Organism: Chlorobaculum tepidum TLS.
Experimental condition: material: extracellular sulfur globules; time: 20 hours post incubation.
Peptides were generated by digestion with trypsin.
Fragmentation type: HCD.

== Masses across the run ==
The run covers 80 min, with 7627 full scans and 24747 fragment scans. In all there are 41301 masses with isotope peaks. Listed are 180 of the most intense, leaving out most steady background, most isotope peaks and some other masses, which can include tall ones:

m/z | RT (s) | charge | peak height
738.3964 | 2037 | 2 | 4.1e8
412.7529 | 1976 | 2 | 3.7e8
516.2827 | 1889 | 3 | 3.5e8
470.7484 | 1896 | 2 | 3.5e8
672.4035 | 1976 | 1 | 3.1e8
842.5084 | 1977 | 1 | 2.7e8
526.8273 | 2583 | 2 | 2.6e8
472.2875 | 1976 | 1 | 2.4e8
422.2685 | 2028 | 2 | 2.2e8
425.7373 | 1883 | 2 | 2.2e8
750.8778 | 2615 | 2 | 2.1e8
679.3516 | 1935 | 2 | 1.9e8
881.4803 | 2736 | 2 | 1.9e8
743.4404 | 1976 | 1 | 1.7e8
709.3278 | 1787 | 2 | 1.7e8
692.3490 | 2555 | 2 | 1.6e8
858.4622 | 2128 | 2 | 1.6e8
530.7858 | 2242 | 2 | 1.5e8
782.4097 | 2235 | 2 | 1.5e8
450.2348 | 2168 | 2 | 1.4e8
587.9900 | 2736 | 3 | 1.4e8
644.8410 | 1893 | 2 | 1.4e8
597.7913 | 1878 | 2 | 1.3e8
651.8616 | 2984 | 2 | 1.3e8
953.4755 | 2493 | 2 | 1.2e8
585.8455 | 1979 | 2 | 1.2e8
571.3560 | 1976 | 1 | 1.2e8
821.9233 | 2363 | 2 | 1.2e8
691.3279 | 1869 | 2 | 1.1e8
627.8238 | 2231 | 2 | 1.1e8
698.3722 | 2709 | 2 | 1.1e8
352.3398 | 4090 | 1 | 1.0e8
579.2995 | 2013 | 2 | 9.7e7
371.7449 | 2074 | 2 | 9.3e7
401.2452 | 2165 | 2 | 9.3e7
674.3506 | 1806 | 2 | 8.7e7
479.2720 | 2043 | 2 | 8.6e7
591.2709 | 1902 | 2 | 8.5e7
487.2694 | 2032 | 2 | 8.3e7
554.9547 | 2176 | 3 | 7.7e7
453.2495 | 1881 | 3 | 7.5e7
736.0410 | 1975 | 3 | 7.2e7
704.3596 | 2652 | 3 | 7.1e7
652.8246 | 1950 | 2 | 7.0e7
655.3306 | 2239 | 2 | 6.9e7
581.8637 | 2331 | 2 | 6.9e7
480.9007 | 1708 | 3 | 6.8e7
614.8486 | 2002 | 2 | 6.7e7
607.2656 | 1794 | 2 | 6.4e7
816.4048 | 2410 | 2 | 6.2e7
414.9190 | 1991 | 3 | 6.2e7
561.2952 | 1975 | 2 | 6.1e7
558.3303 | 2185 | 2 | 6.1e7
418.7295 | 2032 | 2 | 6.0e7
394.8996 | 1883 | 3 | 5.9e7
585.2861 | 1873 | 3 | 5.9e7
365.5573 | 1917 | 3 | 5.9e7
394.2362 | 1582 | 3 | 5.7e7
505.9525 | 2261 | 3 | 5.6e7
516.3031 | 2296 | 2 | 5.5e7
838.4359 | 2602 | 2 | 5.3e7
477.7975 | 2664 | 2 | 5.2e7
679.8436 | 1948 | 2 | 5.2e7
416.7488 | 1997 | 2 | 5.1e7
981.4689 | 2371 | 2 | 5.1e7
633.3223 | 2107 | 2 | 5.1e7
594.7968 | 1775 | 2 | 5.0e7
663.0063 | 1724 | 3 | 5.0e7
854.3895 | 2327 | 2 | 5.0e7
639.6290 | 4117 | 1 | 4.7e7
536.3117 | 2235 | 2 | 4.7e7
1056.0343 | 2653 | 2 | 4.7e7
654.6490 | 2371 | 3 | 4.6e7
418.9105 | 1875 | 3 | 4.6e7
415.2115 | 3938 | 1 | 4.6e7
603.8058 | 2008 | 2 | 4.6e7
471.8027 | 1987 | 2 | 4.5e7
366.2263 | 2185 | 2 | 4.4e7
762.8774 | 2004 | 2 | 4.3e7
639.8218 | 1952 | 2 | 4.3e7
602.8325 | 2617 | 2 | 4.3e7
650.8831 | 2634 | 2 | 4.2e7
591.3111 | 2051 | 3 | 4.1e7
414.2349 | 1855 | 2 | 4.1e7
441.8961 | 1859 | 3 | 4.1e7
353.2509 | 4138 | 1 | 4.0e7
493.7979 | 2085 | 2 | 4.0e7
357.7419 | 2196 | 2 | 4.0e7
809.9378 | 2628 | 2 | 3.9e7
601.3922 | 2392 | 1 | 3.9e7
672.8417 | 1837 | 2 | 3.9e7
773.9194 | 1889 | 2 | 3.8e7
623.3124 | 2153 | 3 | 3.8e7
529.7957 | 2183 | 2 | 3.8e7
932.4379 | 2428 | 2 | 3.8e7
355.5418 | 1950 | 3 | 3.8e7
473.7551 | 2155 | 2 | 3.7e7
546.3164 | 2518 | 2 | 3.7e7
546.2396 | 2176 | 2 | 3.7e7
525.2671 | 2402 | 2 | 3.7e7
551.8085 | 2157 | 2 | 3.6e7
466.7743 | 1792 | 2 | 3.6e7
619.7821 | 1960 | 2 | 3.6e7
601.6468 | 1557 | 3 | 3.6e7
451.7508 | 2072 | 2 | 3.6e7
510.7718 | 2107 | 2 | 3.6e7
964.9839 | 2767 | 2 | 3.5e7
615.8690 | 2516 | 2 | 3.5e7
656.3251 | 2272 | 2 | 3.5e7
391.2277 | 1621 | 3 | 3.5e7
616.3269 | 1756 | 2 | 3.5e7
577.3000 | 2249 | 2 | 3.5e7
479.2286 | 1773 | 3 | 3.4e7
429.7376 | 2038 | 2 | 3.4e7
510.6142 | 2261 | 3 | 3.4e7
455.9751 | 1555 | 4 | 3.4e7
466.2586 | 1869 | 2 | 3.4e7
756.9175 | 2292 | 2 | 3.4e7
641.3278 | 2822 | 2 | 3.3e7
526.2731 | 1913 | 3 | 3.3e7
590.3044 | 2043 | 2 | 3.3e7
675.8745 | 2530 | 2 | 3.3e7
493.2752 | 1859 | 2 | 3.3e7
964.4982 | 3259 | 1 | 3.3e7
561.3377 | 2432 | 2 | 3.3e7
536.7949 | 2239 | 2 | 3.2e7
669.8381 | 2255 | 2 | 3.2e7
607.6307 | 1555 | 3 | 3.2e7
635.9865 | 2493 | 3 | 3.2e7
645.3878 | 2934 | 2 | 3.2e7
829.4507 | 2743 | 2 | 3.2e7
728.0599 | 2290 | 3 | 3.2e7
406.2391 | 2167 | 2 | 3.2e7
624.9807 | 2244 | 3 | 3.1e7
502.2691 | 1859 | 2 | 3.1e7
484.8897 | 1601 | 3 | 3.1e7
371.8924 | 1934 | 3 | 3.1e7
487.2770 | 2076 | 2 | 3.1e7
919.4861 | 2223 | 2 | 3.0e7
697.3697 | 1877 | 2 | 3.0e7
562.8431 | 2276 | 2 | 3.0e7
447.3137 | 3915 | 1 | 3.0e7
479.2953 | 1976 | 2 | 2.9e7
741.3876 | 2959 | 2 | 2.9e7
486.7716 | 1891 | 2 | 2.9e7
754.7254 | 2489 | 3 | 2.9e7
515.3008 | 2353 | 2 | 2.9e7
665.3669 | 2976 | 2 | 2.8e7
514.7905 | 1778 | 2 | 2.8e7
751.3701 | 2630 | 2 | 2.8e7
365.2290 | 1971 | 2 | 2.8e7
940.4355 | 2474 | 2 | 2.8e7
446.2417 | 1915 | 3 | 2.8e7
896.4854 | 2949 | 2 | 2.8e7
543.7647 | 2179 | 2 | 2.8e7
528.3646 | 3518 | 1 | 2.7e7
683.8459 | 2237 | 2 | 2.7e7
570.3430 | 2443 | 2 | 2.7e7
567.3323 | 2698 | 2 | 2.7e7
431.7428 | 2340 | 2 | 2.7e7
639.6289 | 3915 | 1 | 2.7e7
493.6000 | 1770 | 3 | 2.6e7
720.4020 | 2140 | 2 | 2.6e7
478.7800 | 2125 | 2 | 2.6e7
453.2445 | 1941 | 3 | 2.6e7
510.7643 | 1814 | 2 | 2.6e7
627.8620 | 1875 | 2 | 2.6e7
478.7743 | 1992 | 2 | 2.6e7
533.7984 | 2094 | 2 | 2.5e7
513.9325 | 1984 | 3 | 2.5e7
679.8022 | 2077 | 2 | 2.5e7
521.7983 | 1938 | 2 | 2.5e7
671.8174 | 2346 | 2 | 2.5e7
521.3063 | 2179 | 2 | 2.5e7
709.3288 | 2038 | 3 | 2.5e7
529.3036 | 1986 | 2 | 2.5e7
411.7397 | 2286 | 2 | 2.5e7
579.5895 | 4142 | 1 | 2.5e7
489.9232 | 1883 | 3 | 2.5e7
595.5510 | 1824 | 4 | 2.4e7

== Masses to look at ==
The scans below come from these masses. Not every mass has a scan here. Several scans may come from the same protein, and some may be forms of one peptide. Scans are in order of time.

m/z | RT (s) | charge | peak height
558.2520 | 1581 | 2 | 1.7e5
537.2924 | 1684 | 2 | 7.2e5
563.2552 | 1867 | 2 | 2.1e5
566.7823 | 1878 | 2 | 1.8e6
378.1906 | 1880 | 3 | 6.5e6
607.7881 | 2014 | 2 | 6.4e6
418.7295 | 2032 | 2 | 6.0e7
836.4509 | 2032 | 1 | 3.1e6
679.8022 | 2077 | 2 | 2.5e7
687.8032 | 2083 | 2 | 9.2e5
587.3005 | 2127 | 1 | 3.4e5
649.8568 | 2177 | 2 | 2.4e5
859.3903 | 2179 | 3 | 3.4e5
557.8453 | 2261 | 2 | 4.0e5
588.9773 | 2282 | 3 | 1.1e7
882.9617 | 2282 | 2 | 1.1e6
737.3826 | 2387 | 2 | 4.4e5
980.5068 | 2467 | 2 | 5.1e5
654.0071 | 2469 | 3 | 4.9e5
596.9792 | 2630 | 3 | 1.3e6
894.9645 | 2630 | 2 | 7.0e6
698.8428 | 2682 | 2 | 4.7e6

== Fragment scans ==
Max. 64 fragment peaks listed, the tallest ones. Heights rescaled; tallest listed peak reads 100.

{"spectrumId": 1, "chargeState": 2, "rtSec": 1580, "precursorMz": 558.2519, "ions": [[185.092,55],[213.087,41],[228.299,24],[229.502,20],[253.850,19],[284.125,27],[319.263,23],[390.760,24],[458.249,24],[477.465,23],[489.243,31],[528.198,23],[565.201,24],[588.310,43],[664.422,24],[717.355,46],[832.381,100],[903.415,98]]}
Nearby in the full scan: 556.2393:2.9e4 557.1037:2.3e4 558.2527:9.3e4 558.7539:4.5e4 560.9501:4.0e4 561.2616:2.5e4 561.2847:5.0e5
Explained peaks: 185.092 = a2; 213.087 = b2; 284.125 = b3; 489.243 = y4; 528.198 = b5; 588.310 = y5; 717.355 = y6; 832.381 = y7; 903.415 = y8
Peptide call: DPADEVNAER
P(correct): 99%
From: Ysc84 actin-binding domain-containing protein (CT2216, Q8KAE7)

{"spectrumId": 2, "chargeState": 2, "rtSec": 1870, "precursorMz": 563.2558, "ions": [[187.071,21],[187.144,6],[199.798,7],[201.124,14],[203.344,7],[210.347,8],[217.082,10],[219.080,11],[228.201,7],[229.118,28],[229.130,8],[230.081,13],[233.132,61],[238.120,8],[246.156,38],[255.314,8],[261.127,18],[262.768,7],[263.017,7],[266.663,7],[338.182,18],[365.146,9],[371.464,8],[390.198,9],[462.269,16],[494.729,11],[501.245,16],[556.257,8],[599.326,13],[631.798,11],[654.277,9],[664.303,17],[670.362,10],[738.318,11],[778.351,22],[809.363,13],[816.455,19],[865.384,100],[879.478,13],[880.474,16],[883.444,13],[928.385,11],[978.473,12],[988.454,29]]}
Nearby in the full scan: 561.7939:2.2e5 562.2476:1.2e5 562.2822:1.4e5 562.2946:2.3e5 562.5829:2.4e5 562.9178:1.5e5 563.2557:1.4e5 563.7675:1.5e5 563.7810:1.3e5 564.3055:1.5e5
Explained peaks: 233.132 = a2; 261.127 = b2; 338.182 = y2; 365.146 = internal-SNY; 501.245 = y3; 664.303 = y4; 778.351 = y5; 865.384 = y6; 978.473 = y7
Peptide call: M[+15.9949]LSNYYYR
P(correct): 99%
From: Fido domain-containing protein (CT2139, Q8KAL7)

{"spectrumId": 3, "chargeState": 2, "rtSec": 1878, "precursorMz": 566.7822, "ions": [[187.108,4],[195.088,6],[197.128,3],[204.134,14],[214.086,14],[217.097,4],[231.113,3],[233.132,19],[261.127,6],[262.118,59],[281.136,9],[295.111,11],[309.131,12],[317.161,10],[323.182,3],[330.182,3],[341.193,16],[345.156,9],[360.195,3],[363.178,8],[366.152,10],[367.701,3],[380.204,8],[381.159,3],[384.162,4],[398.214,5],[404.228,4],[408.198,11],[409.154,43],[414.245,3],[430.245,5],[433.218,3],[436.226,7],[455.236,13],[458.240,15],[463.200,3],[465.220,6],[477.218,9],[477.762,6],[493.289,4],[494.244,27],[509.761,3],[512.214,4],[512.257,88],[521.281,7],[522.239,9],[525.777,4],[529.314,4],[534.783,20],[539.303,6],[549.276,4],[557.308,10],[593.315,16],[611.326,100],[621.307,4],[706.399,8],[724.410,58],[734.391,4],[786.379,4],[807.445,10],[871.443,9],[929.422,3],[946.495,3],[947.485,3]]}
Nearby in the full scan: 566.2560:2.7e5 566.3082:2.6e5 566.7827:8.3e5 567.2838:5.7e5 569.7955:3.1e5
Explained peaks: 187.108 = y2-17; 195.088 = internal-GH; 204.134 = y2; 233.132 = internal-M[+15.9949]I-28; 261.127 = internal-M[+15.9949]I; 262.118 = b3; 295.111 = internal-FM[+15.9949]; 309.131 = internal-GGGH; 323.182 = y3-18; 341.193 = y3; 345.156 = b4-64; 360.195 = internal-M[+15.9949]IV; 380.204 = y4-18; 381.159 = a4; 398.214 = y4; 404.228 = y9-64^2; 408.198 = internal-FM[+15.9949]I; 409.154 = b4; 436.226 = y9^2; 455.236 = y5; 458.240 = b5-64; 465.220 = b10^2; 477.762 = y10-64^2; 494.244 = a5; 509.761 = y10^2; 512.257 = y6; 522.239 = b5; 534.783 = precursor-64^2; 557.308 = b6-64; 593.315 = a6; 611.326 = y7; 621.307 = b6; 724.410 = y8; 807.445 = y9-64; 871.443 = y9; 929.422 = b10
Peptide call: GGFM[+15.9949]IVGGGHGK
P(correct): 99%
From: Ysc84 actin-binding domain-containing protein (CT2216, Q8KAE7)

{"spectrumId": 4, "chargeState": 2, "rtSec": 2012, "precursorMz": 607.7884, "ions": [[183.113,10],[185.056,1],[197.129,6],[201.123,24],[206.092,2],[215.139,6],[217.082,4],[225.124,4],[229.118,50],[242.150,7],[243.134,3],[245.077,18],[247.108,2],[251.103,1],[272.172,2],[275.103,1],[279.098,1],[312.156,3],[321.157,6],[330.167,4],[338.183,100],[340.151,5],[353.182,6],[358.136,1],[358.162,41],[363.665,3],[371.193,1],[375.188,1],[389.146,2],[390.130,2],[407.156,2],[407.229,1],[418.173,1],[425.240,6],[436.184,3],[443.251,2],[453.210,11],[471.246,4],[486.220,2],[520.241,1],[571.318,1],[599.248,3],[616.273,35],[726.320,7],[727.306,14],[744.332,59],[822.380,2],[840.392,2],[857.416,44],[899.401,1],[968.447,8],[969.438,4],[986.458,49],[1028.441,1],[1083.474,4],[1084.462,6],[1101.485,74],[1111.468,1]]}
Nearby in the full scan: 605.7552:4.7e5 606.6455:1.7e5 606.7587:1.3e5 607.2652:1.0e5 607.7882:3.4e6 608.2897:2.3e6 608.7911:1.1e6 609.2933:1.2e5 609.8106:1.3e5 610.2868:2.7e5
Explained peaks: 201.123 = a2; 215.139 = internal-EL-28; 217.082 = internal-DE-28; 225.124 = internal-EL-18; 229.118 = b2; 242.150 = internal-LQ; 243.134 = internal-EL; 245.077 = internal-DE; 251.103 = internal-YD-28; 279.098 = internal-YD; 321.157 = y2-17; 330.167 = a3; 338.183 = y2; 340.151 = b3-18; 353.182 = internal-ELQ-18; 358.162 = b3; 363.665 = y5-18^2; 371.193 = internal-ELQ; 407.156 = internal-QYD; 436.184 = y3-17; 443.251 = a4; 453.210 = y3; 471.246 = b4; 486.220 = internal-DELQ; 520.241 = internal-LQYD; 599.248 = y4-17; 616.273 = y4; 726.320 = y5-18; 727.306 = y5-17; 744.332 = y5; 840.392 = y6-17; 857.416 = y6; 968.447 = y7-18; 969.438 = y7-17; 986.458 = y7; 1083.474 = y8-18; 1084.462 = y8-17; 1101.485 = y8
Peptide call: IDELQYDYR
P(correct): 99%
From: Outer membrane lipoprotein BamD-like domain-containing protein (CT0640, Q8KEP6)

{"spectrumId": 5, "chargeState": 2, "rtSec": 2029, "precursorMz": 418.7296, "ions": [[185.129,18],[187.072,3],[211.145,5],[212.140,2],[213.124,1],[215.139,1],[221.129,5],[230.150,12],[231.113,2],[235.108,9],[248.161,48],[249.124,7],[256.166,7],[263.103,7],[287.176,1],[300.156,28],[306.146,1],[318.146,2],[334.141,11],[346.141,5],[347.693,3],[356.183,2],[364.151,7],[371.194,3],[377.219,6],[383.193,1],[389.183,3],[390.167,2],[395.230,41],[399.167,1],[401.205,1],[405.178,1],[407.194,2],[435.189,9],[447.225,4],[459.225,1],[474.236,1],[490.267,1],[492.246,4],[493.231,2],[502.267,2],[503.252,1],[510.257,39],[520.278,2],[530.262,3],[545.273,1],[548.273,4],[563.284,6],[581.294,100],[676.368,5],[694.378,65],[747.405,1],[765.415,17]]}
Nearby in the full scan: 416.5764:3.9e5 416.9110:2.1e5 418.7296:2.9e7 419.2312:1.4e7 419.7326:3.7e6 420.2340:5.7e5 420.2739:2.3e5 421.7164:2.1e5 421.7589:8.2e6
Explained peaks: 185.129 = internal-AL; 187.072 = internal-AD; 221.129 = internal-FT-28; 230.150 = y2-18; 231.113 = internal-FT-18; 235.108 = internal-DF-28; 248.161 = y2; 249.124 = internal-FT; 256.166 = b3; 263.103 = internal-DF; 300.156 = internal-LAD; 334.141 = internal-ADF; 346.141 = internal-DFT-18; 347.693 = y6^2; 364.151 = internal-DFT; 371.194 = internal-ALAD; 377.219 = y3-18; 395.230 = y3; 435.189 = internal-ADFT; 447.225 = internal-LADF; 492.246 = y4-18; 493.231 = y4-17; 510.257 = y4; 563.284 = y5-18; 581.294 = y5; 676.368 = y6-18; 694.378 = y6; 747.405 = y7-18; 765.415 = y7
Peptide call: AALADFTK
P(correct): 99%
From: Ysc84 actin-binding domain-containing protein (CT2216, Q8KAE7)

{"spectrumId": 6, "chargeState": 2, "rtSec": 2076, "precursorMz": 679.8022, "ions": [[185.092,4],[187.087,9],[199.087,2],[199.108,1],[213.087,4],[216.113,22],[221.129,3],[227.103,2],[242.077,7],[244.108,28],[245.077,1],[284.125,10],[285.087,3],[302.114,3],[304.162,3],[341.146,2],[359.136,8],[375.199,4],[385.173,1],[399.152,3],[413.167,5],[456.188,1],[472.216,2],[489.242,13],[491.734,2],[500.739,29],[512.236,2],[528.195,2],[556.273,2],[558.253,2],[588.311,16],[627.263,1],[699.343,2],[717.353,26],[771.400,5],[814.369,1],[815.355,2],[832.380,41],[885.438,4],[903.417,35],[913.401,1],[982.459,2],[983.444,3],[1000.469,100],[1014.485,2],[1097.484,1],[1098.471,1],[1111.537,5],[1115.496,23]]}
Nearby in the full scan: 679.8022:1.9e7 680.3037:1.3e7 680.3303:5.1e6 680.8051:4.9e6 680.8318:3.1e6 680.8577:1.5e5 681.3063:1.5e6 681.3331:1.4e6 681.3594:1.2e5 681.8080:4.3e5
Relative to scan 1, the neutral mass is about 243.10 Da heavier. Recurring here: scan 1's y4, y5, y6, y7 and y8. Shifted by that mass: scan 1's b2 to 456.188 (b4 here).
Explained peaks: 185.092 = internal-DP-28; 213.087 = internal-DP; 216.113 = a2; 244.108 = b2; 245.077 = internal-DE; 284.125 = internal-DPA; 302.114 = internal-WD; 304.162 = y2; 359.136 = b3; 375.199 = y3; 399.152 = internal-DPAD; 413.167 = internal-PADE; 456.188 = b4; 472.216 = y4-17; 489.242 = y4; 491.734 = y9-18^2; 500.739 = y9^2; 512.236 = internal-PADEV; 558.253 = y10^2; 588.311 = y5; 699.343 = y6-18; 717.353 = y6; 814.369 = y7-18; 815.355 = y7-17; 832.380 = y7; 903.417 = y8; 982.459 = y9-18; 983.444 = y9-17; 1000.469 = y9; 1097.484 = y10-18; 1098.471 = y10-17; 1115.496 = y10
Peptide call: GWDPADEVNAER
P(correct): 99%
From: Ysc84 actin-binding domain-containing protein (CT2216, Q8KAE7)

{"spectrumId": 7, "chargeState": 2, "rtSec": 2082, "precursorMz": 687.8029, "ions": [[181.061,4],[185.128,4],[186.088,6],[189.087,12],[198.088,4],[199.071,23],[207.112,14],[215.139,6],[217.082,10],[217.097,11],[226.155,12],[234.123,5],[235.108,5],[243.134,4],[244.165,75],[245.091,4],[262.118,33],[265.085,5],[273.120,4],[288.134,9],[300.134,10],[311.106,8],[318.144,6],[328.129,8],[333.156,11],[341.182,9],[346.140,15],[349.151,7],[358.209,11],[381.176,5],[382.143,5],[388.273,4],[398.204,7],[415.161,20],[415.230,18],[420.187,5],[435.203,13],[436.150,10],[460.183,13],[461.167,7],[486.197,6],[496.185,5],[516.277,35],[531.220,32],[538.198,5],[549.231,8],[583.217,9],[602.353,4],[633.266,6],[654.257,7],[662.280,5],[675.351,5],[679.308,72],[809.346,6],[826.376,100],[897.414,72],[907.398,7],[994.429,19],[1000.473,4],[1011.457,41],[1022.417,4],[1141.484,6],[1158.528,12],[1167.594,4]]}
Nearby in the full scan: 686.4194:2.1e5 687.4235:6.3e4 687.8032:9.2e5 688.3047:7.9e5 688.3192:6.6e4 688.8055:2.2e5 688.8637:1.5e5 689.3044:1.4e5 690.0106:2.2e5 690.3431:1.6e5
Explained peaks: 186.088 = internal-NA; 189.087 = a2; 199.071 = b2-18; 207.112 = internal-SF-28; 217.082 = b2; 217.097 = internal-SF-18; 226.155 = y2-18; 234.123 = internal-FN-28; 235.108 = internal-SF; 244.165 = y2; 262.118 = internal-FN; 265.085 = internal-M[+31.9898]T; 273.120 = internal-TGN; 311.106 = internal-FM[+31.9898]; 333.156 = internal-FNA; 341.182 = y3-17; 346.140 = b3-18; 349.151 = internal-SFN; 358.209 = y3; 382.143 = internal-AFM[+31.9898]; 398.204 = y4-17; 415.230 = y4; 420.187 = internal-SFNA; 436.150 = internal-M[+31.9898]TGN; 460.183 = b4-18; 461.167 = b4-17; 496.185 = internal-NAFM[+31.9898]; 516.277 = y5; 531.220 = b5-18; 549.231 = b5; 662.280 = y6-17; 679.308 = y6; 809.346 = y7-17; 826.376 = y7; 897.414 = y8; 994.429 = y9-17; 1011.457 = y9; 1158.528 = y10
Peptide call: ESFNAFM[+31.9898]TGNPK
P(correct): 90%
From: Outer membrane lipoprotein BamD-like domain-containing protein (CT0640, Q8KEP6)

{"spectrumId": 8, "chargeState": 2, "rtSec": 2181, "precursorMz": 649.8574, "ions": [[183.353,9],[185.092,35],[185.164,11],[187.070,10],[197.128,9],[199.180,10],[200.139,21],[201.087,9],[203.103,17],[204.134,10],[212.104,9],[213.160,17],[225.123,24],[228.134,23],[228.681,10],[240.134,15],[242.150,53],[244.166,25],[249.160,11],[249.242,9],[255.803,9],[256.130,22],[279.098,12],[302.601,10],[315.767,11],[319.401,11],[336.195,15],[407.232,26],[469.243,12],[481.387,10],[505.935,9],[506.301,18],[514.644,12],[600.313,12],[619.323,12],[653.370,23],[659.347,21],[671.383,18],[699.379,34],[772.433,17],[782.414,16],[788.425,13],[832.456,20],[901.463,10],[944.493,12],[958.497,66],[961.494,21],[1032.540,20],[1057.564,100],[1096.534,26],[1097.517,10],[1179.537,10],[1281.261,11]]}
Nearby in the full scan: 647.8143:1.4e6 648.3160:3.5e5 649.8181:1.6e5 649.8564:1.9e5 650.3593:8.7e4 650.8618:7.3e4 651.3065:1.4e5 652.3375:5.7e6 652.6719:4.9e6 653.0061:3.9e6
Explained peaks: 225.123 = b2-17; 242.150 = b2; 659.347 = y6; 772.433 = y7; 958.497 = y9; 1057.564 = y10
Peptide call: IQVGEINGDVVR
P(correct): 90%
From: Mechanosensitive ion channel family protein (CT2016, Q8KAY4)
Another precursor seems to contribute: TTAENEFVM[+15.9949]LK (2+, m/z 649.82): 203.103 = b2; 407.232 = y3; 506.301 = y4; 653.370 = y5; 782.414 = y6; 1096.534 = y9

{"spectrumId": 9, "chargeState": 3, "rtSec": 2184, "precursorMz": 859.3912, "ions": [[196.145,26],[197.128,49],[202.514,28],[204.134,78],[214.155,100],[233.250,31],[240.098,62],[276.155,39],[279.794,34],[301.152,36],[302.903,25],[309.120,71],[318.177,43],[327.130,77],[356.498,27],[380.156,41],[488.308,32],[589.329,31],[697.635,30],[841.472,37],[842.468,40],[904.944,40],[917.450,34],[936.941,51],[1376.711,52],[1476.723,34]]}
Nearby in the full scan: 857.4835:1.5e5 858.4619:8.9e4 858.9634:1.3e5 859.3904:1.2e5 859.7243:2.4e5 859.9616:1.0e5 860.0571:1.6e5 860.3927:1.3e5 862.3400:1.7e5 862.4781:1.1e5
Explained peaks: 204.134 = y2; 240.098 = b2; 301.152 = y3-17; 309.120 = b3-18; 318.177 = y3; 327.130 = b3; 380.156 = b4-18; 589.329 = y6
Peptide call: [-17.0265]-QQSAGSYSEM[+15.9949]TQYREEIASLNGK
P(correct): 60%
From: Outer membrane lipoprotein BamD-like domain-containing protein (CT0640, Q8KEP6), if the peptide is right

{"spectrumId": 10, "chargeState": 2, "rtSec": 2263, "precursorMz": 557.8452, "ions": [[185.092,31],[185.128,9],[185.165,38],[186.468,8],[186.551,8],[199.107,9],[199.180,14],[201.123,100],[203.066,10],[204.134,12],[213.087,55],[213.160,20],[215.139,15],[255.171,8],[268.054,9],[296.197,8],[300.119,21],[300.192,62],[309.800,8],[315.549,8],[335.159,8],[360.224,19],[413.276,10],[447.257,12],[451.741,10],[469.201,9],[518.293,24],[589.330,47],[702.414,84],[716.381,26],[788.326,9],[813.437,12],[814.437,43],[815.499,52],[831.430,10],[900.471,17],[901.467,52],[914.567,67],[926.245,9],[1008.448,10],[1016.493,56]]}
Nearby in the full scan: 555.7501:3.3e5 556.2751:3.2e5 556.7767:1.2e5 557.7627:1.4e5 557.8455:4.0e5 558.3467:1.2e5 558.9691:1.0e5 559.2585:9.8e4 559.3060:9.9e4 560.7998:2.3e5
Explained peaks: 185.128 = internal-IA; 185.165 = internal-VI-28; 201.123 = b2; 204.134 = y2; 213.160 = internal-VI; 300.192 = b3; 360.224 = y4; 413.276 = b4; 447.257 = y5; 518.293 = y6; 589.330 = y7; 702.414 = y8; 815.499 = y9; 914.567 = y10
Peptide call: TVVIIAASGVGK
P(correct): 99%
From: 2-C-methyl-D-erythritol 4-phosphate cytidylyltransferase (ispD, Q8KCU3)

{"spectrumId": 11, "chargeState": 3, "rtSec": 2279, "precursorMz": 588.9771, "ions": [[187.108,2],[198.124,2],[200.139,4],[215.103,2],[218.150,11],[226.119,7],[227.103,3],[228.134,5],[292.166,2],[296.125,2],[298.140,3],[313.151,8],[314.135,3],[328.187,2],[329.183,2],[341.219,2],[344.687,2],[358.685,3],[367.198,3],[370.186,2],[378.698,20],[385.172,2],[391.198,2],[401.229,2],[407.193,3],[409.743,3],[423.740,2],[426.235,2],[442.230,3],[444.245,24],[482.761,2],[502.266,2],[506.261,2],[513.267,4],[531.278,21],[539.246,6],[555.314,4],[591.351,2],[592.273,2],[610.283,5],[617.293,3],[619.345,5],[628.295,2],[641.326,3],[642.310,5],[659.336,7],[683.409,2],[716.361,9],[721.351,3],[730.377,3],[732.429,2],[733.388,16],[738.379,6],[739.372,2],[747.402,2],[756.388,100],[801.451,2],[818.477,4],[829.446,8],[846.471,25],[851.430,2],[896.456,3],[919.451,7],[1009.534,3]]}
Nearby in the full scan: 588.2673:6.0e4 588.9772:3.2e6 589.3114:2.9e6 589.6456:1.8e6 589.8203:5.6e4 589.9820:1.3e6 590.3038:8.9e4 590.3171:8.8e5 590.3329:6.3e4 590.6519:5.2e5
Explained peaks: 187.108 = internal-DV-28; 198.124 = internal-PQ-28; 200.139 = y2-18; 215.103 = internal-DV; 218.150 = y2; 226.119 = internal-PQ; 227.103 = internal-PE; 228.134 = internal-LN; 292.166 = b2; 296.125 = internal-SPE-18; 298.140 = internal-PEA; 313.151 = internal-PQS; 314.135 = internal-SPE; 328.187 = internal-DVL; 329.183 = y3-18; 341.219 = internal-LNL; 358.685 = b6-17^2; 367.198 = b6^2; 370.186 = y7-17^2; 378.698 = y7^2; 385.172 = internal-SPEA; 391.198 = internal-NLY; 407.193 = b3; 423.740 = b7^2; 426.235 = y4-18; 442.230 = internal-DVLN; 444.245 = y4; 502.266 = internal-LYPQ; 506.261 = b4; 513.267 = y5-18; 531.278 = y5; 539.246 = internal-PQSPE; 591.351 = a5; 610.283 = internal-PQSPEA; 619.345 = b5; 641.326 = y6-18; 642.310 = y6-17; 659.336 = y6; 716.361 = b6-17; 733.388 = b6; 738.379 = y7-18; 756.388 = y7; 818.477 = a7; 829.446 = b7-17; 846.471 = b7; 919.451 = y8; 1009.534 = b8
Peptide call: YKDVLNLYPQSPEAK
P(correct): 99%
From: Outer membrane lipoprotein BamD-like domain-containing protein (CT0640, Q8KEP6)

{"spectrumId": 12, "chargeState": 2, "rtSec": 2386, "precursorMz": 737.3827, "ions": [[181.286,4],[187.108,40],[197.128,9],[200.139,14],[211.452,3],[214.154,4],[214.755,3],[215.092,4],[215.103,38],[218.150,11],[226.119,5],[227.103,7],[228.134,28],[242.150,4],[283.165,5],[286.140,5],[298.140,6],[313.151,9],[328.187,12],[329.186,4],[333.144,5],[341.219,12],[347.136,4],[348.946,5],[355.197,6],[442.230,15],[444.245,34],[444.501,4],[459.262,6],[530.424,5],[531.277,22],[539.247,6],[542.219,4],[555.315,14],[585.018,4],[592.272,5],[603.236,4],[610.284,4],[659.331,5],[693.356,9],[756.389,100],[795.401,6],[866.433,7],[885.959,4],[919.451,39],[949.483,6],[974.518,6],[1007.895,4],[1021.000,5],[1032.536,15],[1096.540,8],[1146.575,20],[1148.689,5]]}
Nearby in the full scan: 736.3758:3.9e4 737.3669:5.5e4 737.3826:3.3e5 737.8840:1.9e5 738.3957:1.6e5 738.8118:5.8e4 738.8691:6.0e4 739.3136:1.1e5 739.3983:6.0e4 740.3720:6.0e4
Relative to scan 11, this peptide measures about 291.16 Da lighter. Recurring here: scan 11's y2, y4, y5, y6, y7 and y8. Moved by the same mass: scan 11's b4 to 215.103 (b2 here), b5 to 328.187 (b3 here), b6 to 442.230 (b4 here), b7 to 555.315 (b5 here).
Explained peaks: 187.108 = a2; 200.139 = y2-18; 215.103 = b2; 218.150 = y2; 226.119 = internal-PQ; 227.103 = internal-PE; 228.134 = internal-LN; 298.140 = internal-PEA; 313.151 = internal-PQS; 328.187 = b3; 329.186 = y3-18; 341.219 = internal-LNL; 442.230 = b4; 444.245 = y4; 531.277 = y5; 539.247 = internal-PQSPE; 555.315 = b5; 610.284 = internal-PQSPEA; 659.331 = y6; 756.389 = y7; 919.451 = y8; 1032.536 = y9; 1146.575 = y10
Peptide call: DVLNLYPQSPEAK
P(correct): 99%
From: Outer membrane lipoprotein BamD-like domain-containing protein (CT0640, Q8KEP6)

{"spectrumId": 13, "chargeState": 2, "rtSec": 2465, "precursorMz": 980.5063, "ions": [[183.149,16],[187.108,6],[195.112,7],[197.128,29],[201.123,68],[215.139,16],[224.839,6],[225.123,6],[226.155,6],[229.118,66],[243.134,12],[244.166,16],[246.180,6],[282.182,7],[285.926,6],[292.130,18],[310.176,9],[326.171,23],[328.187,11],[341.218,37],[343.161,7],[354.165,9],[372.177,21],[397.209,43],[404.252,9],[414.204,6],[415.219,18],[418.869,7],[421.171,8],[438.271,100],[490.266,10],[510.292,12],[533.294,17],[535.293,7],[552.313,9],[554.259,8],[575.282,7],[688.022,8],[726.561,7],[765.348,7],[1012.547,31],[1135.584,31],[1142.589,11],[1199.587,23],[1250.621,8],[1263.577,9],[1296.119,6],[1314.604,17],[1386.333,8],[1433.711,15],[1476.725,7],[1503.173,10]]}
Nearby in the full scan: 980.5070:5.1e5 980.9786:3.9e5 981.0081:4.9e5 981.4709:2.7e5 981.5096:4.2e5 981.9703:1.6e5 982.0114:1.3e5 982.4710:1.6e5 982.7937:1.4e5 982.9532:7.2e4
Explained peaks: 187.108 = internal-VS; 195.112 = internal-PP; 197.128 = internal-PV; 201.123 = a2; 226.155 = y2-18; 229.118 = b2; 244.166 = y2; 292.130 = internal-YQ; 310.176 = b3-18; 326.171 = internal-EPV; 328.187 = b3; 341.218 = y3; 397.209 = b4-18; 415.219 = b4; 421.171 = internal-YQE; 438.271 = y4; 510.292 = b5-18; 535.293 = y5-17; 552.313 = y5; 575.282 = internal-PVTYN; 1012.547 = y9
Peptide call: DIVSIYQEPVTYNPPPK
P(correct): 99%
From: Uncharacterized protein (CT1409, Q8KCK6)

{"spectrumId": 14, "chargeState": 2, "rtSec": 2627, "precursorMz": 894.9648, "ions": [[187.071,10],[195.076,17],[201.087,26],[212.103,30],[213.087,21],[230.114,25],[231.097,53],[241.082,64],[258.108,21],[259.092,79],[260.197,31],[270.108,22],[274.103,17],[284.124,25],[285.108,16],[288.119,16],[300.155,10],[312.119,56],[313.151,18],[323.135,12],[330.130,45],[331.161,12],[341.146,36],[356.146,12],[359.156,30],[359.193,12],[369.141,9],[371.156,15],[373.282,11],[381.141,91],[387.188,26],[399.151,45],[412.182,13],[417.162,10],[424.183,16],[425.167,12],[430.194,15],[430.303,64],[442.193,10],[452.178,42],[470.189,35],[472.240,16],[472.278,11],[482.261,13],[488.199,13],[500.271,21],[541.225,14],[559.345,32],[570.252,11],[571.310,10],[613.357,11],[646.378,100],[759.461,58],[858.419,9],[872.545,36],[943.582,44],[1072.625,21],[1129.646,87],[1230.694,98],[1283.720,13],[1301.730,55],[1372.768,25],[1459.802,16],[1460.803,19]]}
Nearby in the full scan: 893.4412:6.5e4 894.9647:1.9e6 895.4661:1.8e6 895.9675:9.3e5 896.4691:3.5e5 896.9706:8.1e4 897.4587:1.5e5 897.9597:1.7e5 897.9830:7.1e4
Explained peaks: 187.071 = internal-GE; 201.087 = internal-EA; 212.103 = internal-ASA-18; 230.114 = internal-ASA; 231.097 = a2; 241.082 = b2-18; 258.108 = internal-GEA; 259.092 = b2; 260.197 = y2; 270.108 = internal-EAS-18; 274.103 = internal-SEG; 288.119 = internal-EAS; 300.155 = internal-EGL; 312.119 = b3-18; 330.130 = b3; 331.161 = internal-SAAT; 359.156 = internal-EASA; 373.282 = y3; 387.188 = internal-LSEG; 399.151 = b4-18; 417.162 = b4; 430.303 = y4; 470.189 = b5-18; 488.199 = b5; 541.225 = b6-18; 559.345 = y5; 646.378 = y6; 759.461 = y7; 872.545 = y8; 943.582 = y9; 1072.625 = y10; 1129.646 = y11; 1230.694 = y12; 1283.720 = y13-18; 1301.730 = y13; 1372.768 = y14; 1459.802 = y15; 1460.803 = y15 M+1
Peptide call: EEASAATGEALLSEGLIK
P(correct): 99%
From: Outer membrane lipoprotein BamD-like domain-containing protein (CT0640, Q8KEP6)

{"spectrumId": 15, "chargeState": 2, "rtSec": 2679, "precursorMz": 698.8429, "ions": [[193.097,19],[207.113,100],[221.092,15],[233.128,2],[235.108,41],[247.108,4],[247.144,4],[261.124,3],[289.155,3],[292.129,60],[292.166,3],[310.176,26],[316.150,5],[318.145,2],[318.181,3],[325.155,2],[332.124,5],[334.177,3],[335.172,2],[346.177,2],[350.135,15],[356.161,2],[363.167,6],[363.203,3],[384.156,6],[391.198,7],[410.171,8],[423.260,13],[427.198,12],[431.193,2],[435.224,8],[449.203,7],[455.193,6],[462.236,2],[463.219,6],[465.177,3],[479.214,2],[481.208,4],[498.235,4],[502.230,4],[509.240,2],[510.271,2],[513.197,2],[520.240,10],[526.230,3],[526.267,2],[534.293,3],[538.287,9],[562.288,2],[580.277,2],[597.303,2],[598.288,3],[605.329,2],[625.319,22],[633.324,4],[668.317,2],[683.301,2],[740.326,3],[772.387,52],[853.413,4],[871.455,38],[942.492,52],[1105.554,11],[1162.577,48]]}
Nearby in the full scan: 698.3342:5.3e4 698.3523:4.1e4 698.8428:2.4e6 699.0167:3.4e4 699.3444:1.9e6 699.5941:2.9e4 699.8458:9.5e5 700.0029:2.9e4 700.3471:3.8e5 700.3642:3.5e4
Explained peaks: 193.097 = internal-YG-28; 207.113 = a2; 221.092 = internal-YG; 235.108 = b2; 247.144 = internal-VF; 292.129 = b3; 292.166 = y2-18; 310.176 = y2; 316.150 = internal-SDI; 318.181 = internal-AVF; 332.124 = internal-FSD-18; 334.177 = internal-YAV; 350.135 = internal-FSD; 384.156 = internal-YGY; 391.198 = internal-GYAV; 423.260 = y3; 427.198 = a4; 449.203 = internal-VFSD; 455.193 = b4; 463.219 = internal-FSDI; 479.214 = internal-SDIY; 498.235 = a5; 526.230 = b5; 538.287 = y4; 625.319 = y5; 772.387 = y6; 871.455 = y7; 942.492 = y8; 1105.554 = y9; 1162.577 = y10
Peptide call: AYGYAVFSDIYK
P(correct): 99%
From: Ysc84 actin-binding domain-containing protein (CT2216, Q8KAE7)

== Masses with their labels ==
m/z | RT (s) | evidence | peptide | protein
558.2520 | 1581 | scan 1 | DPADEVNAER | Ysc84 actin-binding domain-containing protein (Q8KAE7)
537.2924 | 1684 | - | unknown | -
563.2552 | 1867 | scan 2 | M[+15.9949]LSNYYYR | Fido domain-containing protein (Q8KAL7)
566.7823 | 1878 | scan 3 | GGFM[+15.9949]IVGGGHGK | Ysc84 actin-binding domain-containing protein (Q8KAE7)
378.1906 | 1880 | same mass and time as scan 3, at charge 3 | GGFM[+15.9949]IVGGGHGK | Ysc84 actin-binding domain-containing protein (Q8KAE7)
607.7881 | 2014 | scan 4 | IDELQYDYR | Outer membrane lipoprotein BamD-like domain-containing protein (Q8KEP6)
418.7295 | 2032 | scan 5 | AALADFTK | Ysc84 actin-binding domain-containing protein (Q8KAE7)
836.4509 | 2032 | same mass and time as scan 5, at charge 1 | AALADFTK | Ysc84 actin-binding domain-containing protein (Q8KAE7)
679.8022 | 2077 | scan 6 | GWDPADEVNAER | Ysc84 actin-binding domain-containing protein (Q8KAE7)
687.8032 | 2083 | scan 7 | ESFNAFM[+31.9898]TGNPK | Outer membrane lipoprotein BamD-like domain-containing protein (Q8KEP6)
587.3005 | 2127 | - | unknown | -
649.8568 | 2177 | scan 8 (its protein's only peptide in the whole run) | IQVGEINGDVVR | Mechanosensitive ion channel family protein (Q8KAY4) (rests on one peptide)
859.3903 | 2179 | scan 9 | [-17.0265]-QQSAGSYSEM[+15.9949]TQYREEIASLNGK (uncertain) | Outer membrane lipoprotein BamD-like domain-containing protein (Q8KEP6), if the peptide is right
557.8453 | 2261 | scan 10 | TVVIIAASGVGK | ispD
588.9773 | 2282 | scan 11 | YKDVLNLYPQSPEAK | Outer membrane lipoprotein BamD-like domain-containing protein (Q8KEP6)
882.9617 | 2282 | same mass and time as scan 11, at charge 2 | YKDVLNLYPQSPEAK | Outer membrane lipoprotein BamD-like domain-containing protein (Q8KEP6)
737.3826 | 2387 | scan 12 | DVLNLYPQSPEAK | Outer membrane lipoprotein BamD-like domain-containing protein (Q8KEP6)
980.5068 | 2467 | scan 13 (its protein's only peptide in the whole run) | DIVSIYQEPVTYNPPPK | Uncharacterized protein (Q8KCK6) (rests on one peptide)
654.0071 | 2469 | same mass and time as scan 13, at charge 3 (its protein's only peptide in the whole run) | DIVSIYQEPVTYNPPPK | Uncharacterized protein (Q8KCK6) (rests on one peptide)
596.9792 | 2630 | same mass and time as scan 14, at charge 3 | EEASAATGEALLSEGLIK | Outer membrane lipoprotein BamD-like domain-containing protein (Q8KEP6)
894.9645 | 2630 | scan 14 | EEASAATGEALLSEGLIK | Outer membrane lipoprotein BamD-like domain-containing protein (Q8KEP6)
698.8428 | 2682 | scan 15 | AYGYAVFSDIYK | Ysc84 actin-binding domain-containing protein (Q8KAE7)

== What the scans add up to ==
- Scans 1, 3, 5, 6 and 15: 5 peptides of Ysc84 actin-binding domain-containing protein (CT2216, Q8KAE7). These scans cover residues 39-50, 69-92 and 131-138 of its 193 residues.
- Scans 4, 7, 11, 12 and 14: 5 peptides of Outer membrane lipoprotein BamD-like domain-containing protein (CT0640, Q8KEP6). These scans cover residues 58-66, 135-152, 163-174 and 239-253 of its 262 residues. Scan 9 may belong here too.